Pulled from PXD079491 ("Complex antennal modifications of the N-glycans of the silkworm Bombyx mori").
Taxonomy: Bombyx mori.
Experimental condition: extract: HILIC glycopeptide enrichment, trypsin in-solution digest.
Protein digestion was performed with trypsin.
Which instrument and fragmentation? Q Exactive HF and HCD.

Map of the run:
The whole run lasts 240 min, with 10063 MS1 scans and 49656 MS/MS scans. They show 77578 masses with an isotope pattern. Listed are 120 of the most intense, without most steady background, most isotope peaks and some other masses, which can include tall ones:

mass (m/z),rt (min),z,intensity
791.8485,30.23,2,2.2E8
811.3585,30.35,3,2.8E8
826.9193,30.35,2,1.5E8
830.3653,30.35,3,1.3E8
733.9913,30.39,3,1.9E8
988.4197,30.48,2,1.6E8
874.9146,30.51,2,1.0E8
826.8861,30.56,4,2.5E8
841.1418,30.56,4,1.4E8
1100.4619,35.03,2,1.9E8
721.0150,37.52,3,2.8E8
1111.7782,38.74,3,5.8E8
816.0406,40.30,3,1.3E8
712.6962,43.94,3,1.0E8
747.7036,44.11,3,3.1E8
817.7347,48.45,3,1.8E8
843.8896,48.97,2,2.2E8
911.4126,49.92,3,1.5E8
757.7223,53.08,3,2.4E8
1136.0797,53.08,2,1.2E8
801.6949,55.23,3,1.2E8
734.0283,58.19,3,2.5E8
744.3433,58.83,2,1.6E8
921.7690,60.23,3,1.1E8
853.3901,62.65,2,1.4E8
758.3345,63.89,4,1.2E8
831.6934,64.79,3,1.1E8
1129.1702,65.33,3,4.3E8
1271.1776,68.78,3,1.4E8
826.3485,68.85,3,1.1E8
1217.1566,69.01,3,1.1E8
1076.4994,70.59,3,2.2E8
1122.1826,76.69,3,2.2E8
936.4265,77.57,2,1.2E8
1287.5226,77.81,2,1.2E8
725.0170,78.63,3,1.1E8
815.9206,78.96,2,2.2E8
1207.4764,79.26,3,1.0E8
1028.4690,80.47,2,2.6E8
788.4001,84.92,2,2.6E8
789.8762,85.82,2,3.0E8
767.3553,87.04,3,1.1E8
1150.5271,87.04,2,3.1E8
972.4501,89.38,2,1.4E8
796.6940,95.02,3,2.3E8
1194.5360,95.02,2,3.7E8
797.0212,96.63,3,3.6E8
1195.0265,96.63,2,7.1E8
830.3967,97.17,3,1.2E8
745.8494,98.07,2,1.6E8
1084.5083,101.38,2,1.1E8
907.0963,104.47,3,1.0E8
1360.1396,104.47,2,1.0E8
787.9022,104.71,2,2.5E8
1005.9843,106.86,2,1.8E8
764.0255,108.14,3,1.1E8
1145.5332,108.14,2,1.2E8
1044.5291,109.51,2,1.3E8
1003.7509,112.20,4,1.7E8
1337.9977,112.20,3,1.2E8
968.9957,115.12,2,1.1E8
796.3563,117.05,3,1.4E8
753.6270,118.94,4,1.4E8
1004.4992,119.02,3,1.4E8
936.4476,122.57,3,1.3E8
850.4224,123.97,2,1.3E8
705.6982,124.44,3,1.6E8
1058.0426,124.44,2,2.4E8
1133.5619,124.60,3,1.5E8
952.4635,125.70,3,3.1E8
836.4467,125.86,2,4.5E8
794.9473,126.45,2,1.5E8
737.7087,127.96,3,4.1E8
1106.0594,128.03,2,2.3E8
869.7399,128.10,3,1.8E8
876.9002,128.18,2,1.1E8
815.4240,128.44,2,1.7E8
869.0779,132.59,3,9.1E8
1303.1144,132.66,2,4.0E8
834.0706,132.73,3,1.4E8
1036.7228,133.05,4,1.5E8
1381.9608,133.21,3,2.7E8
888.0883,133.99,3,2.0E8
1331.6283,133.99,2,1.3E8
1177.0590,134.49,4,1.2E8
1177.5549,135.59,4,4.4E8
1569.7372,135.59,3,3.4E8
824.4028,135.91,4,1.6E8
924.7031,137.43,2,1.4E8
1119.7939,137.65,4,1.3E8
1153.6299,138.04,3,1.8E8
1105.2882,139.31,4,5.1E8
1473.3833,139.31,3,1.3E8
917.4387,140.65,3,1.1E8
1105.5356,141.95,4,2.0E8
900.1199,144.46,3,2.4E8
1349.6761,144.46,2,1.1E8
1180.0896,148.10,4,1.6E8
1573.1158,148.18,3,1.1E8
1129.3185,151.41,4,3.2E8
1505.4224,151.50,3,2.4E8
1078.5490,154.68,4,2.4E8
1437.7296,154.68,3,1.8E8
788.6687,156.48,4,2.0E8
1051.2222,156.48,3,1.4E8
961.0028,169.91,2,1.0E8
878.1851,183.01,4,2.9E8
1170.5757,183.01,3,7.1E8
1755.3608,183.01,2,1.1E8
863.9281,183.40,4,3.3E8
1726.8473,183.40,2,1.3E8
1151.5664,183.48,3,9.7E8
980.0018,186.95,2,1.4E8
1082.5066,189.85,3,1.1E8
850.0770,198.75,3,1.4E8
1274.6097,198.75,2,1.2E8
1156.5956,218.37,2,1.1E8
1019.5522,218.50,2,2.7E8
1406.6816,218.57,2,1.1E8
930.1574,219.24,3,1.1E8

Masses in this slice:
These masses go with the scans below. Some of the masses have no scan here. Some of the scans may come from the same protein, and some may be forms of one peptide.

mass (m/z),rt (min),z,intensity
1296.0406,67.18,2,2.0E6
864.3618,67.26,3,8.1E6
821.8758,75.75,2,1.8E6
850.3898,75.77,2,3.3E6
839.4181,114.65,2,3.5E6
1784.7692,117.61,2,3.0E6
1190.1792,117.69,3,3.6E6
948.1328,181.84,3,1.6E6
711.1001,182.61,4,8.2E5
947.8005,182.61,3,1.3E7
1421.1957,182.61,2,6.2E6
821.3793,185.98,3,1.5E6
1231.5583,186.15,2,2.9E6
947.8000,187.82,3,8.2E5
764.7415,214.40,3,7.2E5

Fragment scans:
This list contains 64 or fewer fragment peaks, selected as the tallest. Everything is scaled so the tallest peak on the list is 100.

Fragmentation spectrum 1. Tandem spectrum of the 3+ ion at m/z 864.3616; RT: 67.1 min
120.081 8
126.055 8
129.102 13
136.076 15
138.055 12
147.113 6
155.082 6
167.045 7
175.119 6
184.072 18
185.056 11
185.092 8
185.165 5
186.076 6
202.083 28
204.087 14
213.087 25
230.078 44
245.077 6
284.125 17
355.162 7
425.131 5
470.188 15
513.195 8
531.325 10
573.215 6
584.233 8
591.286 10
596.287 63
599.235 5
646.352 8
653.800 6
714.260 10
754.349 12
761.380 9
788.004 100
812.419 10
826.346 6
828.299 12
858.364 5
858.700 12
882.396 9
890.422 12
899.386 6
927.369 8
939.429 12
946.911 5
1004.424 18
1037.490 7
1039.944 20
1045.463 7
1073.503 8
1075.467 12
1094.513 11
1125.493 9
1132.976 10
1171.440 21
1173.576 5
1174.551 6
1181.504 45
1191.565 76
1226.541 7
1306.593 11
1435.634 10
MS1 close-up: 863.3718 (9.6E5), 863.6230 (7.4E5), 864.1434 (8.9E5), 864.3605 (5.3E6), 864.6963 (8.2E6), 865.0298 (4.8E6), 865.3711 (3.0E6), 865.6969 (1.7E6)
Likeliest peptide: NDPDAADEDNVEDPGFEDDKQQK (confident, 99%)
Protein: Uncharacterized protein (A0A8R1WMT0)
What each peak is:
m/z 147.113: y_1+
m/z 531.325: y_4+
m/z 646.352: y_5+
m/z 761.380: y_6+
m/z 890.422: y_7+
m/z 1037.490: y_8+
m/z 1094.513: y_9+
m/z 1191.565: y_10+
m/z 596.287: y_10++
m/z 1306.593: y_11+
m/z 653.800: y_11++
m/z 1435.634: y_12+
m/z 882.396: y_15++
m/z 946.911: y_16++
m/z 1004.424: y_17++
m/z 1039.944: y_18++
m/z 1075.467: y_19++
m/z 1132.976: y_20++
m/z 1181.504: y_21++
m/z 788.004: y_21+++
m/z 826.346: y_22+++
m/z 230.078: b_2+
m/z 513.195: b_5+
m/z 584.233: b_6+
m/z 828.299: b_8+
m/z 129.102: y_1-H2O+
m/z 425.131: b_4-NH3+
m/z 202.083: a_2+
m/z 858.364: precursor-H2O+++
m/z 155.082: int. PG
m/z 185.092: int. DP-CO
m/z 213.087: int. DP
m/z 245.077: int. DE
m/z 284.125: int. PDA
m/z 355.162: int. PDAA
m/z 470.188: int. PDAAD
m/z 599.235: int. PDAADE
m/z 120.081: Imm-F
m/z 858.700: precursor-H2O+++ isotope

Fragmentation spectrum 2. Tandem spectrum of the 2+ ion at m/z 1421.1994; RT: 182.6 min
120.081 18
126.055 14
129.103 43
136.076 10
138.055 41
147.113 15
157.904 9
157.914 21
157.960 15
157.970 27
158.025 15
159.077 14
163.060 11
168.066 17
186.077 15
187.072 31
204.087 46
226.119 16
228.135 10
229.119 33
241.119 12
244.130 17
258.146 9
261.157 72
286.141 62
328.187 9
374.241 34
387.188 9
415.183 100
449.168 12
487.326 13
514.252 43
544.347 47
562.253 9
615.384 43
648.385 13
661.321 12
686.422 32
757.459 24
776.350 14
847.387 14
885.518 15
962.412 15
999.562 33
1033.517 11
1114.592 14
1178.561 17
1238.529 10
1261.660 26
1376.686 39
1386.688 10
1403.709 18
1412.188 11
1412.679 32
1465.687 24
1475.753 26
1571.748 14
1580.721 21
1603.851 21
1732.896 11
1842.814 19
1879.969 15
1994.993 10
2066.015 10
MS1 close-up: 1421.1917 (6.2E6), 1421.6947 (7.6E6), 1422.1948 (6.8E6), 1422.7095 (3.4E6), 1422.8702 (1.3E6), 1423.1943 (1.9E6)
Likeliest peptide: DAVEVFDADFEKVDFDNGAAAAGLINK (confident, 99%)
Protein: Serpin-2 (692573, Q9NGS0)
What each peak is:
m/z 147.113: y_1+
m/z 261.157: y_2+
m/z 374.241: y_3+
m/z 487.326: y_4+
m/z 544.347: y_5+
m/z 615.384: y_6+
m/z 686.422: y_7+
m/z 757.459: y_8+
m/z 885.518: y_10+
m/z 999.562: y_11+
m/z 1114.592: y_12+
m/z 1261.660: y_13+
m/z 1376.686: y_14+
m/z 1475.753: y_15+
m/z 1603.851: y_16+
m/z 1732.896: y_17+
m/z 1879.969: y_18+
m/z 1994.993: y_19+
m/z 2066.015: y_20+
m/z 1033.517: y_20++
m/z 187.072: b_2+
m/z 286.141: b_3+
m/z 415.183: b_4+
m/z 514.252: b_5+
m/z 661.321: b_6+
m/z 776.350: b_7+
m/z 847.387: b_8+
m/z 962.412: b_9+
m/z 1238.529: b_11+
m/z 1465.687: b_13+
m/z 1580.721: b_14+
m/z 1842.814: b_16+
m/z 129.103: y_1-H2O+
m/z 244.130: y_2-NH3+
m/z 159.077: a_2+
m/z 258.146: a_3+
m/z 387.188: a_4+
m/z 1412.188: precursor-H2O++
m/z 1412.679: precursor-NH3++
m/z 228.135: int. IN
m/z 229.119: int. VE
m/z 328.187: int. VEV
m/z 449.168: int. FDAD
m/z 120.081: Imm-F

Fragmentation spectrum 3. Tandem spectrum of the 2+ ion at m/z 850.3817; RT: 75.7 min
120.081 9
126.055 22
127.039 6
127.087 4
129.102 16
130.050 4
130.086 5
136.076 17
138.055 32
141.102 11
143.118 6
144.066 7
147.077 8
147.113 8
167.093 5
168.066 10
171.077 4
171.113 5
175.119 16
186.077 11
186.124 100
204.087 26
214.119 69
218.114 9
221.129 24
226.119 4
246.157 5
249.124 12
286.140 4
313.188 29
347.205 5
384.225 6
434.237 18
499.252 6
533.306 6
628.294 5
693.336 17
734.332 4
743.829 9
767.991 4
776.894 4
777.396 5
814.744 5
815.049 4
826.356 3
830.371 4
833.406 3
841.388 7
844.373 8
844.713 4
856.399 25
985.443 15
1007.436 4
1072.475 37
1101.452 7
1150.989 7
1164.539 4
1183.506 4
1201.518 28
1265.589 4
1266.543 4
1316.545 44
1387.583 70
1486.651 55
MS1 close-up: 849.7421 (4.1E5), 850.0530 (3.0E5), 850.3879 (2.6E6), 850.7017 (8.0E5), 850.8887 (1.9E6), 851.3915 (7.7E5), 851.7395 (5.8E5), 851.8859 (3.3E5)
Likeliest peptide: (+57.02)-GVVADESEYC(+57.02)VSTAR (leaning, 70%)
Protein: 2-hydroxyacyl-CoA lyase (692884, Q2F5Z5), if the peptide is right
What each peak is:
m/z 175.119: y_1+
m/z 246.157: y_2+
m/z 347.205: y_3+
m/z 434.237: y_4+
m/z 533.306: y_5+
m/z 693.336: y_6+
m/z 856.399: y_7+
m/z 985.443: y_8+
m/z 1072.475: y_9+
m/z 1201.518: y_10+
m/z 1316.545: y_11+
m/z 1387.583: y_12+
m/z 1486.651: y_13+
m/z 743.829: y_13++
m/z 214.119: b_2+
m/z 313.188: b_3+
m/z 384.225: b_4+
m/z 499.252: b_5+
m/z 628.294: b_6+
m/z 844.373: b_8+
m/z 1007.436: b_9+
m/z 1266.543: b_11+
m/z 1183.506: y_10-H2O+
m/z 826.356: b_8-H2O+
m/z 186.124: a_2+
m/z 143.118: int. VA-CO
m/z 171.113: int. VA
m/z 286.140: int. VAD
m/z 136.076: Imm-Y

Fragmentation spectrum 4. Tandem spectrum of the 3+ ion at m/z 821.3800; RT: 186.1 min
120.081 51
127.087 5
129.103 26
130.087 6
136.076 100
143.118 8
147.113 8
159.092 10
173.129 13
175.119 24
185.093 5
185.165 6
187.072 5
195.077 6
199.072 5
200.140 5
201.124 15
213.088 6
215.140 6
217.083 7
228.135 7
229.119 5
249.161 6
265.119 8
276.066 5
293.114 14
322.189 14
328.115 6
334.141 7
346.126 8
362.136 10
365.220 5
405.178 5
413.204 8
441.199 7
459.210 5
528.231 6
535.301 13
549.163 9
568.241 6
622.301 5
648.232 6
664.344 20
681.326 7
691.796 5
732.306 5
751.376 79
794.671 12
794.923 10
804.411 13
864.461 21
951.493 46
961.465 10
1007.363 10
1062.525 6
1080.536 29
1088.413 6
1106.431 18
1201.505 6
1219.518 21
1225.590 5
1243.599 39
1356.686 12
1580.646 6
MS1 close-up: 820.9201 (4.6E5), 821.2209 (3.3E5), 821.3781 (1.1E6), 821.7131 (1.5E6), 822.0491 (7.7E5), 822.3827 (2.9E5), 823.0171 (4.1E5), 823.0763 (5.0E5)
Likeliest peptide: ETDISGEC(+57.02)DVIYESISENVFR (confident, 99%)
Protein: Vitellogenin domain-containing protein (A0A8R2R577)
What each peak is:
m/z 175.119: y_1+
m/z 322.189: y_2+
m/z 535.301: y_4+
m/z 664.344: y_5+
m/z 751.376: y_6+
m/z 864.461: y_7+
m/z 951.493: y_8+
m/z 1080.536: y_9+
m/z 1243.599: y_10+
m/z 622.301: y_10++
m/z 1356.686: y_11+
m/z 346.126: b_3+
m/z 459.210: b_4+
m/z 732.306: b_7+
m/z 1007.363: b_9+
m/z 1106.431: b_10+
m/z 1219.518: b_11+
m/z 1062.525: y_9-H2O+
m/z 1225.590: y_10-H2O+
m/z 213.088: b_2-H2O+
m/z 328.115: b_3-H2O+
m/z 441.199: b_4-H2O+
m/z 528.231: b_5-H2O+
m/z 1201.505: b_11-H2O+
m/z 1580.646: b_14-H2O+
m/z 173.129: int. IS-CO
m/z 187.072: int. GE
m/z 199.072: int. TD-H2O
m/z 201.124: int. IS
m/z 217.083: int. TD
m/z 229.119: int. DI
m/z 265.119: int. YE-CO
m/z 276.066: int. C(+57.02)D
m/z 293.114: int. YE
m/z 120.081: Imm-F
m/z 136.076: Imm-Y

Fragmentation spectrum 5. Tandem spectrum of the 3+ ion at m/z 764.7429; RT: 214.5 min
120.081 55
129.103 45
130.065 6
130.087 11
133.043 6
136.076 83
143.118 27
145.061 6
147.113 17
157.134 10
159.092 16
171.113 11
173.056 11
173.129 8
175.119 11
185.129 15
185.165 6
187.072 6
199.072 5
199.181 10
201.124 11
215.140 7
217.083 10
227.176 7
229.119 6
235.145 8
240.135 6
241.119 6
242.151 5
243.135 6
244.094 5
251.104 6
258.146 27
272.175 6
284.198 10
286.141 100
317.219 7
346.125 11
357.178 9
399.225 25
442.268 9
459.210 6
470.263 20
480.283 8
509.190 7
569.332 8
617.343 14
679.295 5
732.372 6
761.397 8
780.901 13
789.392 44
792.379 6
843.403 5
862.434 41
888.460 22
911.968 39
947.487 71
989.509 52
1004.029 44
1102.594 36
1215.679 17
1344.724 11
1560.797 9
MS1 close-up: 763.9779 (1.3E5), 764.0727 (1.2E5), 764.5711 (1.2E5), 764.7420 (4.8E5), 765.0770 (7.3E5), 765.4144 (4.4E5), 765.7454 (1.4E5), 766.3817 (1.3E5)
Likeliest peptide: DGLLAVYSEELLTVGDHYGLK (confident, 99%)
Protein: Vitellogenin domain-containing protein (A0A8R2R577)
What each peak is:
m/z 147.113: y_1+
m/z 317.219: y_3+
m/z 480.283: y_4+
m/z 617.343: y_5+
m/z 732.372: y_6+
m/z 789.392: y_7+
m/z 888.460: y_8+
m/z 989.509: y_9+
m/z 1102.594: y_10+
m/z 1215.679: y_11+
m/z 1344.724: y_12+
m/z 780.901: y_14++
m/z 862.434: y_15++
m/z 911.968: y_16++
m/z 947.487: y_17++
m/z 1004.029: y_18++
m/z 173.056: b_2+
m/z 286.141: b_3+
m/z 399.225: b_4+
m/z 470.263: b_5+
m/z 569.332: b_6+
m/z 129.103: y_1-H2O+
m/z 130.087: y_1-NH3+
m/z 145.061: a_2+
m/z 258.146: a_3+
m/z 442.268: a_5+
m/z 143.118: int. GL-CO
m/z 157.134: int. LA-CO
m/z 171.113: int. GL
m/z 173.129: int. TV-CO
m/z 185.129: int. LA
m/z 199.072: int. SE-H2O
m/z 199.181: int. LL-CO
m/z 201.124: int. TV
m/z 215.140: int. LT
m/z 217.083: int. SE
m/z 227.176: int. LL
m/z 243.135: int. EL
m/z 251.104: int. YS
m/z 284.198: int. GLL
m/z 346.125: int. SEE
m/z 459.210: int. SEEL
m/z 509.190: int. YSEE
m/z 136.076: Imm-Y

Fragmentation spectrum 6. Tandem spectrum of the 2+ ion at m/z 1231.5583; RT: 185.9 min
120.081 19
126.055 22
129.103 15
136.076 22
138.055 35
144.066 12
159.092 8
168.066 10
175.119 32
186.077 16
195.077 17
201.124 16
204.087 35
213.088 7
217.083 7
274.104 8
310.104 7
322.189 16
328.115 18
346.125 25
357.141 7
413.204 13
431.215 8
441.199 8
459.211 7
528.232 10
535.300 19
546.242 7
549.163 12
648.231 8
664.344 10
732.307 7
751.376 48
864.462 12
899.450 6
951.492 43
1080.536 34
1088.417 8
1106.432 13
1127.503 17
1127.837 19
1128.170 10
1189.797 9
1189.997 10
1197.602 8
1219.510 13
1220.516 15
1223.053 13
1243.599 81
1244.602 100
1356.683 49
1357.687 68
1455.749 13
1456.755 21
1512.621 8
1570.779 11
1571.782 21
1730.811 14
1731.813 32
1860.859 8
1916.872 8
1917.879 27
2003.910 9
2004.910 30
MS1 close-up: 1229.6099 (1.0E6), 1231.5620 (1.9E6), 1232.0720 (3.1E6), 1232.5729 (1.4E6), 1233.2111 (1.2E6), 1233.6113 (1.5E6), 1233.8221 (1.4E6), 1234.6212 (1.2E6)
The same neutral mass as scan 4, in a different charge state and at about the same time. The peaks in common include that scan's y_4+, y_5+, y_6+, y_7+, y_8+, y_9+, y_10+ and y_11+.
Likeliest peptide: ETDISGEC(+57.02)DVIYESISENVFR (confident, 99%)
Protein: Vitellogenin domain-containing protein (A0A8R2R577)
What each peak is:
m/z 175.119: y_1+
m/z 322.189: y_2+
m/z 535.300: y_4+
m/z 664.344: y_5+
m/z 751.376: y_6+
m/z 864.462: y_7+
m/z 951.492: y_8+
m/z 1080.536: y_9+
m/z 1243.599: y_10+
m/z 1356.683: y_11+
m/z 1455.749: y_12+
m/z 1570.779: y_13+
m/z 1730.811: y_14+
m/z 1916.872: y_16+
m/z 2003.910: y_17+
m/z 346.125: b_3+
m/z 459.211: b_4+
m/z 546.242: b_5+
m/z 732.307: b_7+
m/z 1106.432: b_10+
m/z 1219.510: b_11+
m/z 213.088: b_2-H2O+
m/z 328.115: b_3-H2O+
m/z 441.199: b_4-H2O+
m/z 528.232: b_5-H2O+
m/z 1088.417: b_10-H2O+
m/z 431.215: a_4+
m/z 1223.053: precursor-NH3++
m/z 201.124: int. IS
m/z 217.083: int. TD
m/z 274.104: int. SGE
m/z 120.081: Imm-F
m/z 136.076: Imm-Y
m/z 1220.516: b_11+ isotope
m/z 1244.602: y_10+ isotope
m/z 1357.687: y_11+ isotope
m/z 1456.755: y_12+ isotope
m/z 1571.782: y_13+ isotope

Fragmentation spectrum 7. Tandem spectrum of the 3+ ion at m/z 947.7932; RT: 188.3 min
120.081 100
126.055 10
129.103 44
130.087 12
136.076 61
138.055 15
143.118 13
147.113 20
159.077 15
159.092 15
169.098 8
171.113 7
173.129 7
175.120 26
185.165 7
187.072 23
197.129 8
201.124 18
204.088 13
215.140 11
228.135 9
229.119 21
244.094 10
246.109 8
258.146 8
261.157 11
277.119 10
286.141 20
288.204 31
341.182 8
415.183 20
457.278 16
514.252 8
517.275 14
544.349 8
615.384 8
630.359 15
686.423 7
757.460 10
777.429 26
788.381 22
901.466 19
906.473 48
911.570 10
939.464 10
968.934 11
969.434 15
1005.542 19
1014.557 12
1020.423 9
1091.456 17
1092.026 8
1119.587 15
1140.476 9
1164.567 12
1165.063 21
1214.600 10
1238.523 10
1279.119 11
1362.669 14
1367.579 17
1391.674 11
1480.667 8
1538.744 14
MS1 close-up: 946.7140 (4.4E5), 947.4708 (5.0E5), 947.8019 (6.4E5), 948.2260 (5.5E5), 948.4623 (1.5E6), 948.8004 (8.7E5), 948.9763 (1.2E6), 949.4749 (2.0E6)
Same neutral mass as scan 2, in a different charge state, but 6 min later. Shared peaks include that scan's b_5+, b_11+, y_1+, y_2+, y_5+, y_6+, y_7+ and y_8+.
Likeliest peptide: DAVEVFDADFEKVDFDNGAAAAGLINK (fairly confident, 90%)
Protein: Serpin-2 (692573, Q9NGS0)
What each peak is:
m/z 147.113: y_1+
m/z 261.157: y_2+
m/z 544.349: y_5+
m/z 615.384: y_6+
m/z 686.423: y_7+
m/z 757.460: y_8+
m/z 1164.567: y_22++
m/z 187.072: b_2+
m/z 286.141: b_3+
m/z 415.183: b_4+
m/z 514.252: b_5+
m/z 1238.523: b_11+
m/z 129.103: y_1-H2O+
m/z 130.087: y_1-NH3+
m/z 159.077: a_2+
m/z 258.146: a_3+
m/z 120.081: Imm-F
m/z 1165.063: y_22++ isotope

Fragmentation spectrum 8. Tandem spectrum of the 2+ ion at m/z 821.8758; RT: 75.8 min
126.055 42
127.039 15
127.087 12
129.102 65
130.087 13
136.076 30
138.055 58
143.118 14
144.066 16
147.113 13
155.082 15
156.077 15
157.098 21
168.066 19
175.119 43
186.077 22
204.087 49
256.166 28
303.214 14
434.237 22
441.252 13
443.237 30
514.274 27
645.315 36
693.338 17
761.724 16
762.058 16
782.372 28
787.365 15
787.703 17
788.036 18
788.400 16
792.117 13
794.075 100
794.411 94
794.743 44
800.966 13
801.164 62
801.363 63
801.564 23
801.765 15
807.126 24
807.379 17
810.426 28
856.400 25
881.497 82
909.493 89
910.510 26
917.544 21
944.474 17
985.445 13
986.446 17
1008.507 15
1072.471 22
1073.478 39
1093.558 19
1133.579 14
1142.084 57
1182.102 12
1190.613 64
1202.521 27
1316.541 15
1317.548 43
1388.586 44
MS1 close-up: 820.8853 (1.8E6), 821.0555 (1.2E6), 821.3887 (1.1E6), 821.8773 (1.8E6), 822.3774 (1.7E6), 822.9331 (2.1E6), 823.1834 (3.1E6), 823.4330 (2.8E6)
Likeliest peptide: GVVADESEYC(+57.02)VSTAR (confident, 99%)
Protein: 2-hydroxyacyl-CoA lyase (692884, Q2F5Z5)
What each peak is:
m/z 175.119: y_1+
m/z 434.237: y_4+
m/z 693.338: y_6+
m/z 856.400: y_7+
m/z 985.445: y_8+
m/z 1072.471: y_9+
m/z 1316.541: y_11+
m/z 157.098: b_2+
m/z 256.166: b_3+
m/z 129.102: a_2+
m/z 136.076: Imm-Y

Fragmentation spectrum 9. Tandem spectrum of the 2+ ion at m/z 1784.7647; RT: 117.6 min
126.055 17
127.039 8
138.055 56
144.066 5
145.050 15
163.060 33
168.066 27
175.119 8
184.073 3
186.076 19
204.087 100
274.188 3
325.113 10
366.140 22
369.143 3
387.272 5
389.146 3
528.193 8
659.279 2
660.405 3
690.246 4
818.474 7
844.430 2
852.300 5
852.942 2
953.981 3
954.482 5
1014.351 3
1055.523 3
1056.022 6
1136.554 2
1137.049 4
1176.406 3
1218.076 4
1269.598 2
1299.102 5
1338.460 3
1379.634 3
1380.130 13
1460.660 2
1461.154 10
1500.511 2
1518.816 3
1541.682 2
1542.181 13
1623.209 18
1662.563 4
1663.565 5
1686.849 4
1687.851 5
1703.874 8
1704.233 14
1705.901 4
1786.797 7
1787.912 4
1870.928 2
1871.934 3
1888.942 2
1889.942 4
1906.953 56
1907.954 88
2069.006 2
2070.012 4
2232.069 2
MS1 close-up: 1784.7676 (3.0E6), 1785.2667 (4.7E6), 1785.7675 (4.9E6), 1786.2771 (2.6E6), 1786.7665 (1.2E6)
Likeliest peptide: SWDAQALN(+1864.63)GTSSVLVR (fairly confident, 90%)
Protein: Vitellogenin domain-containing protein (A0A8R2R577)
What each peak is:
m/z 175.119: y_1+
m/z 274.188: y_2+
m/z 387.272: y_3+
m/z 660.405: y_6+
m/z 818.474: y_8+
m/z 389.146: b_3+
m/z 659.279: b_6+
m/z 138.055: HexNAc fragment
m/z 144.066: HexNAc fragment
m/z 168.066: HexNAc-2H2O
m/z 186.076: HexNAc-H2O
m/z 204.087: HexNAc
m/z 366.140: HexHexNAc
m/z 528.193: Hex2HexNAc
m/z 953.981: Y1++
m/z 1055.523: Y2++
m/z 1136.554: Y3++
m/z 1703.874: Y0+
m/z 1906.953: Y1+
m/z 954.482: Y1++ isotope
m/z 1056.022: Y2++ isotope
m/z 1137.049: Y3++ isotope
m/z 1907.954: Y1+ isotope

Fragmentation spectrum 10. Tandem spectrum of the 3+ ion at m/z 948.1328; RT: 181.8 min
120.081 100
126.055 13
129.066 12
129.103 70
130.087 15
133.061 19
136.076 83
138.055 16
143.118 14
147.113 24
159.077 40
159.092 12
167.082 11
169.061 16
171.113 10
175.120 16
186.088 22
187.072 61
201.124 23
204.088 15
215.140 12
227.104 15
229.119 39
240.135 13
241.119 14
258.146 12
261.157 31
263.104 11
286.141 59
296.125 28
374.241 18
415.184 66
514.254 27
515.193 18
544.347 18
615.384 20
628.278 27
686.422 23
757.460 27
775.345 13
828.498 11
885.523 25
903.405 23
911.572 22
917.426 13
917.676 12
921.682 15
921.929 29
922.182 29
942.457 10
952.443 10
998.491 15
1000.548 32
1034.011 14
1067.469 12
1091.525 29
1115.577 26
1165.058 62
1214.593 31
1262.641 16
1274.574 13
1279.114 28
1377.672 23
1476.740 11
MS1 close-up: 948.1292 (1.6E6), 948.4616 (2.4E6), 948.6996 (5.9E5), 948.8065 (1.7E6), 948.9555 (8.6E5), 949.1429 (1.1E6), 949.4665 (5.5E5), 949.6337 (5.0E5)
Relative to scan 2, the neutral mass is about 0.99 Da heavier. Recurring here: that scan's y_1+, y_2+, y_3+, y_5+, y_6+, y_7+, y_8+ and y_10+. Moved by the same mass: that scan's y_11+ to 1000.548, y_12+ to 1115.577, y_13+ to 1262.641, y_14+ to 1377.672, y_15+ to 1476.740.
Likeliest peptide: DAVEVFDADFEKVDFDN(+0.98)GAAAAGLINK (confident, 99%)
Protein: Serpin-2 (692573, Q9NGS0)
What each peak is:
m/z 147.113: y_1+
m/z 261.157: y_2+
m/z 374.241: y_3+
m/z 544.347: y_5+
m/z 615.384: y_6+
m/z 686.422: y_7+
m/z 757.460: y_8+
m/z 828.498: y_9+
m/z 885.523: y_10+
m/z 1000.548: y_11+
m/z 1115.577: y_12+
m/z 1262.641: y_13+
m/z 1377.672: y_14+
m/z 1476.740: y_15+
m/z 998.491: y_19++
m/z 1034.011: y_20++
m/z 1091.525: y_21++
m/z 1165.058: y_22++
m/z 1214.593: y_23++
m/z 1279.114: y_24++
m/z 187.072: b_2+
m/z 286.141: b_3+
m/z 415.184: b_4+
m/z 514.254: b_5+
m/z 129.103: y_1-H2O+
m/z 130.087: y_1-NH3+
m/z 169.061: b_2-H2O+
m/z 159.077: a_2+
m/z 258.146: a_3+
m/z 129.066: int. GA
m/z 143.118: int. AV-CO
m/z 171.113: int. AV
m/z 201.124: int. VE-CO
m/z 229.119: int. VE
m/z 263.104: int. FD
m/z 120.081: Imm-F

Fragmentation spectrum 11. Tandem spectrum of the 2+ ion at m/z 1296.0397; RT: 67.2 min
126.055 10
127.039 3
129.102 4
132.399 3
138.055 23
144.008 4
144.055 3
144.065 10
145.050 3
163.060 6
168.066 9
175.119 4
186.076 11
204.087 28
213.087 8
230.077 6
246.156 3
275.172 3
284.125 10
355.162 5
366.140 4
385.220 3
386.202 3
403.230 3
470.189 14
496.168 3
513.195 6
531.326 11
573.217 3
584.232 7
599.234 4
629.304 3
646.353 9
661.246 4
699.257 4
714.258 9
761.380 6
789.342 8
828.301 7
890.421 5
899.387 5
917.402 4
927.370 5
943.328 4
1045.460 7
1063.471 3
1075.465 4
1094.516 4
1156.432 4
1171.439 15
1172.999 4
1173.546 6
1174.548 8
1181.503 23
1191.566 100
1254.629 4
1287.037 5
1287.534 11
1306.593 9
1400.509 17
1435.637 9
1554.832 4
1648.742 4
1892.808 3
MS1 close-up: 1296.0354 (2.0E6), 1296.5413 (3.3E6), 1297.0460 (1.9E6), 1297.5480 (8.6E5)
Same neutral mass as scan 1, in a different charge state and at about the same time. Shared peaks include scan 1's y_6+, y_7+, y_9+, y_10+, y_11+, y_12+, y_19++ and y_21++.
Likeliest peptide: NDPDAADEDNVEDPGFEDDKQQK (confident, 99%)
Protein: Uncharacterized protein (A0A8R1WMT0)
What each peak is:
m/z 275.172: y_2+
m/z 403.230: y_3+
m/z 531.326: y_4+
m/z 646.353: y_5+
m/z 761.380: y_6+
m/z 890.421: y_7+
m/z 1094.516: y_9+
m/z 1191.566: y_10+
m/z 1306.593: y_11+
m/z 1435.637: y_12+
m/z 1648.742: y_14+
m/z 1892.808: y_16+
m/z 1075.465: y_19++
m/z 1181.503: y_21++
m/z 230.077: b_2+
m/z 513.195: b_5+
m/z 584.232: b_6+
m/z 699.257: b_7+
m/z 828.301: b_8+
m/z 943.328: b_9+
m/z 1156.432: b_11+
m/z 1400.509: b_13+
m/z 129.102: y_1-H2O+
m/z 385.220: y_3-H2O+
m/z 386.202: y_3-NH3+
m/z 1173.546: y_10-H2O+
m/z 1174.548: y_10-NH3+
m/z 1172.999: y_21-NH3++
m/z 496.168: b_5-NH3+
m/z 1287.037: precursor-H2O++
m/z 1287.534: precursor-NH3++
m/z 213.087: int. DP
m/z 284.125: int. PDA
m/z 355.162: int. PDAA
m/z 470.189: int. PDAAD
m/z 599.234: int. PDAADE
m/z 661.246: int. PGFEDD

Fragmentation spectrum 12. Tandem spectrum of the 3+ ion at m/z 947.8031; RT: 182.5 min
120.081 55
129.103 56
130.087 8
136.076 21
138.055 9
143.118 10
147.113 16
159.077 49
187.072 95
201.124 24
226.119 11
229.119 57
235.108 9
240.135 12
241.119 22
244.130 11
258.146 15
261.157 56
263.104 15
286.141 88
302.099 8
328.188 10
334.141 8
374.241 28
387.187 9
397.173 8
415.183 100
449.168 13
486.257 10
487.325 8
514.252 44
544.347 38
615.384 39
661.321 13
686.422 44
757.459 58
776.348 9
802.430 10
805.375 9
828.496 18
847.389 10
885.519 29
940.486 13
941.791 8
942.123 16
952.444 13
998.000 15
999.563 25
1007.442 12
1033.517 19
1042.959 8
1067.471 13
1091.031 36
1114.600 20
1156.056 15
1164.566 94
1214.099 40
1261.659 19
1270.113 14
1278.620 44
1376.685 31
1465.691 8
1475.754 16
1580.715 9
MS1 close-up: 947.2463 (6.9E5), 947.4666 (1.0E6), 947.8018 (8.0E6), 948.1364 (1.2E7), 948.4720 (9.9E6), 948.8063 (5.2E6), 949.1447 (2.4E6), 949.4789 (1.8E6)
Same neutral mass as scan 2, at another charge and at about the same time. The peaks in common include scan 2's y_7+, y_8+, y_10+, y_11+, y_13+, y_14+, y_15+ and y_20++.
Likeliest peptide: DAVEVFDADFEKVDFDNGAAAAGLINK (confident, 99%)
Protein: Serpin-2 (692573, Q9NGS0)
What each peak is:
m/z 147.113: y_1+
m/z 261.157: y_2+
m/z 374.241: y_3+
m/z 487.325: y_4+
m/z 544.347: y_5+
m/z 615.384: y_6+
m/z 686.422: y_7+
m/z 757.459: y_8+
m/z 828.496: y_9+
m/z 885.519: y_10+
m/z 999.563: y_11+
m/z 1261.659: y_13+
m/z 1376.685: y_14+
m/z 1475.754: y_15+
m/z 802.430: y_16++
m/z 940.486: y_18++
m/z 998.000: y_19++
m/z 1033.517: y_20++
m/z 1091.031: y_21++
m/z 1164.566: y_22++
m/z 1214.099: y_23++
m/z 1278.620: y_24++
m/z 187.072: b_2+
m/z 286.141: b_3+
m/z 415.183: b_4+
m/z 514.252: b_5+
m/z 661.321: b_6+
m/z 776.348: b_7+
m/z 847.389: b_8+
m/z 1465.691: b_13+
m/z 1580.715: b_14+
m/z 1007.442: b_18++
m/z 1042.959: b_19++
m/z 129.103: y_1-H2O+
m/z 130.087: y_1-NH3+
m/z 244.130: y_2-NH3+
m/z 1156.056: y_22-NH3++
m/z 1270.113: y_24-NH3++
m/z 397.173: b_4-H2O+
m/z 159.077: a_2+
m/z 258.146: a_3+
m/z 387.187: a_4+
m/z 486.257: a_5+
m/z 941.791: precursor-H2O+++
m/z 942.123: precursor-NH3+++
m/z 201.124: int. VE-CO
m/z 229.119: int. VE
m/z 235.108: int. FD-CO
m/z 263.104: int. FD
m/z 302.099: int. DAD
m/z 328.188: int. VEV
m/z 334.141: int. FDA
m/z 449.168: int. FDAD
m/z 120.081: Imm-F

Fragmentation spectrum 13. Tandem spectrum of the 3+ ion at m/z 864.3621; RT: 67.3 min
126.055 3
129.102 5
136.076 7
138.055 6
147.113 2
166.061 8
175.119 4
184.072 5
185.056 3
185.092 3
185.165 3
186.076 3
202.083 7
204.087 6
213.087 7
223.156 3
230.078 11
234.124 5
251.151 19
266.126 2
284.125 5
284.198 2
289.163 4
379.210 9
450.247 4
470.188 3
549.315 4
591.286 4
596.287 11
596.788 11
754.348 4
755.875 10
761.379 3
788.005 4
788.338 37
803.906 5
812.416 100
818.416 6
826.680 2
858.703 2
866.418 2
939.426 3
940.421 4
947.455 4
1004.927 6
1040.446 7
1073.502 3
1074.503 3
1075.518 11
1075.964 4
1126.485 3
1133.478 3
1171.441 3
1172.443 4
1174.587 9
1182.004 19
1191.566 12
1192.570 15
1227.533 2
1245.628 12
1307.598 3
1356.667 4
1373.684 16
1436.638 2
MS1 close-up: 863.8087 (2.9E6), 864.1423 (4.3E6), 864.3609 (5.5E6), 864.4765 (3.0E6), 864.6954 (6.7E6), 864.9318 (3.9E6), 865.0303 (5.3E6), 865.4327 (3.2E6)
The same neutral mass as scan 11, in a different charge state and at about the same time. Shared peaks include that scan's b_2+, y_6+ and y_10+.
Likeliest peptide: NDPDAADEDNVEDPGFEDDKQQK (tentative, 60%)
Protein: Uncharacterized protein (A0A8R1WMT0), if the peptide is right
What each peak is:
m/z 147.113: y_1+
m/z 761.379: y_6+
m/z 1191.566: y_10+
m/z 596.287: y_10++
m/z 788.005: y_21+++
m/z 230.078: b_2+
m/z 129.102: y_1-H2O+
m/z 202.083: a_2+
m/z 596.788: y_10++ isotope
m/z 1192.570: y_10+ isotope

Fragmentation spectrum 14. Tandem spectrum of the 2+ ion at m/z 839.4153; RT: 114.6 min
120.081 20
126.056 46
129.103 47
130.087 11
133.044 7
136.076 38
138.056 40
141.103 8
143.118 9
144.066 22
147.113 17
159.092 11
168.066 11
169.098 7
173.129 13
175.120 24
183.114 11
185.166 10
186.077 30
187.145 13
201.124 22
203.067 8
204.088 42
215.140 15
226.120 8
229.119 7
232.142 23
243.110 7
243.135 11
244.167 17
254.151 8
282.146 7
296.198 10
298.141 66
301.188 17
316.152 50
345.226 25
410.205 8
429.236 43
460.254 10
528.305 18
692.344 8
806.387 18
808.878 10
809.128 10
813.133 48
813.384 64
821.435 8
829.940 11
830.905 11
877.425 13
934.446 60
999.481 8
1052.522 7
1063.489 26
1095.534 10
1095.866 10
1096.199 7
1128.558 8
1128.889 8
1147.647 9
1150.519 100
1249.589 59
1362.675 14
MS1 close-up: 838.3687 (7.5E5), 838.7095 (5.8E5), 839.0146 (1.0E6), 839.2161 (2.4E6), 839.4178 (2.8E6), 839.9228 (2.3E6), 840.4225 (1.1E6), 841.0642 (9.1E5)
Likeliest peptide: DSIIVSEGANTMDIGR (confident, 99%)
Protein: 2-hydroxyacyl-CoA lyase (692884, Q2F5Z5)
What each peak is:
m/z 175.120: y_1+
m/z 232.142: y_2+
m/z 345.226: y_3+
m/z 460.254: y_4+
m/z 692.344: y_6+
m/z 806.387: y_7+
m/z 877.425: y_8+
m/z 934.446: y_9+
m/z 1063.489: y_10+
m/z 1150.519: y_11+
m/z 1249.589: y_12+
m/z 1362.675: y_13+
m/z 203.067: b_2+
m/z 316.152: b_3+
m/z 429.236: b_4+
m/z 528.305: b_5+
m/z 298.141: b_3-H2O+
m/z 830.905: precursor-NH3++
m/z 173.129: int. SI-CO
m/z 183.114: int. SI-H2O
m/z 201.124: int. SI
m/z 229.119: int. DI
m/z 243.110: int. GAN

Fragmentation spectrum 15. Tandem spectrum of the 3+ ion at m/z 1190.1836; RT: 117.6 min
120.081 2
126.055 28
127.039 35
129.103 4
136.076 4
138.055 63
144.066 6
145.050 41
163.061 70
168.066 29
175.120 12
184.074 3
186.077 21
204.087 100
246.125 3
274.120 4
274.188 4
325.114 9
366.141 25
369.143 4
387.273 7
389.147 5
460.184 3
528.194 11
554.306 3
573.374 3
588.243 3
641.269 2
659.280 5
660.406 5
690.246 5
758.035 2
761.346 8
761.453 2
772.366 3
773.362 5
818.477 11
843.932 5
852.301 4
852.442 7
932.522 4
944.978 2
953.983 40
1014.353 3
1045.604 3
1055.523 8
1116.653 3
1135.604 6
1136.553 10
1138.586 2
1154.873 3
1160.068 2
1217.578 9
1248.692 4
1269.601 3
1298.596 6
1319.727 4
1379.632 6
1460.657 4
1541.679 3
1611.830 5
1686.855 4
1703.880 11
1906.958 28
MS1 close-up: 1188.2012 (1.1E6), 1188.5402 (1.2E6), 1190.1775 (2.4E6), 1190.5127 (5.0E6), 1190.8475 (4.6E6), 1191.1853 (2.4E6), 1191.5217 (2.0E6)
Likeliest peptide: SWDAQALNGTSSVLVR, glycosylated (about 1865 Da of glycan, composition uncertain) (fairly confident, 90%)
Protein: Vitellogenin domain-containing protein (A0A8R2R577)
What each peak is:
m/z 175.120: y_1+
m/z 274.188: y_2+
m/z 387.273: y_3+
m/z 573.374: y_5+
m/z 660.406: y_6+
m/z 761.453: y_7+
m/z 818.477: y_8+
m/z 932.522: y_9+
m/z 1045.604: y_10+
m/z 274.120: b_2+
m/z 389.147: b_3+
m/z 460.184: b_4+
m/z 588.243: b_5+
m/z 659.280: b_6+
m/z 772.366: b_7+
m/z 641.269: b_6-H2O+
m/z 246.125: a_2+
m/z 138.055: HexNAc fragment
m/z 144.066: HexNAc fragment
m/z 168.066: HexNAc-2H2O
m/z 186.077: HexNAc-H2O
m/z 204.087: HexNAc
m/z 366.141: HexHexNAc
m/z 528.194: Hex2HexNAc
m/z 758.035: Y3+++
m/z 852.442: Y0++
m/z 953.983: Y1++
m/z 1055.523: Y2++
m/z 1136.553: Y3++
m/z 1217.578: Y4++
m/z 1298.596: Y5++
m/z 1703.880: Y0+
m/z 1906.958: Y1+

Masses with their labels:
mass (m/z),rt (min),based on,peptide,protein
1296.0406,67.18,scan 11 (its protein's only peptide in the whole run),NDPDAADEDNVEDPGFEDDKQQK,Uncharacterized protein (A0A8R1WMT0) (rests on one peptide)
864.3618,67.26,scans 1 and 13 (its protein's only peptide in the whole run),NDPDAADEDNVEDPGFEDDKQQK,Uncharacterized protein (A0A8R1WMT0) (rests on one peptide)
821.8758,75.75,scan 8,GVVADESEYC(+57.02)VSTAR,2-hydroxyacyl-CoA lyase (Q2F5Z5)
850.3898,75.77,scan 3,(+57.02)-GVVADESEYC(+57.02)VSTAR (uncertain),"2-hydroxyacyl-CoA lyase (Q2F5Z5), if the peptide is right"
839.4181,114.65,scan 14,DSIIVSEGANTMDIGR,2-hydroxyacyl-CoA lyase (Q2F5Z5)
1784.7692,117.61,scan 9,SWDAQALN(+1864.63)GTSSVLVR,Vitellogenin domain-containing protein (A0A8R2R577)
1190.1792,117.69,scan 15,SWDAQALNGTSSVLVR plus an N-glycan near 1865 Da; its composition is open,Vitellogenin domain-containing protein (A0A8R2R577)
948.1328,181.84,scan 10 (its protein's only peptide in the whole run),DAVEVFDADFEKVDFDN(+0.98)GAAAAGLINK,Serpin-2 (Q9NGS0) (rests on one peptide)
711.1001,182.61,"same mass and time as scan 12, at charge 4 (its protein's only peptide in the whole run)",DAVEVFDADFEKVDFDNGAAAAGLINK,Serpin-2 (Q9NGS0) (rests on one peptide)
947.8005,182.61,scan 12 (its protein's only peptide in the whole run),DAVEVFDADFEKVDFDNGAAAAGLINK,Serpin-2 (Q9NGS0) (rests on one peptide)
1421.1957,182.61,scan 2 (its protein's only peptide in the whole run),DAVEVFDADFEKVDFDNGAAAAGLINK,Serpin-2 (Q9NGS0) (rests on one peptide)
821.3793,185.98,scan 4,ETDISGEC(+57.02)DVIYESISENVFR,Vitellogenin domain-containing protein (A0A8R2R577)
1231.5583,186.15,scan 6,ETDISGEC(+57.02)DVIYESISENVFR,Vitellogenin domain-containing protein (A0A8R2R577)
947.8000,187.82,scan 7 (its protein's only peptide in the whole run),DAVEVFDADFEKVDFDNGAAAAGLINK,Serpin-2 (Q9NGS0) (rests on one peptide)
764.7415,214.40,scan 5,DGLLAVYSEELLTVGDHYGLK,Vitellogenin domain-containing protein (A0A8R2R577)

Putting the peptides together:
- Scans 4, 5, 6, 9 and 15: 3 peptides of Vitellogenin domain-containing protein (A0A8R2R577). These scans cover residues 159-179, 207-227 and 580-595 of its 683 residues.
- Scans 8 and 14: 2 peptides of 2-hydroxyacyl-CoA lyase (692884, Q2F5Z5). These scans cover residues 266-280 and 406-421 of its 593 residues. Scan 3 may belong here too.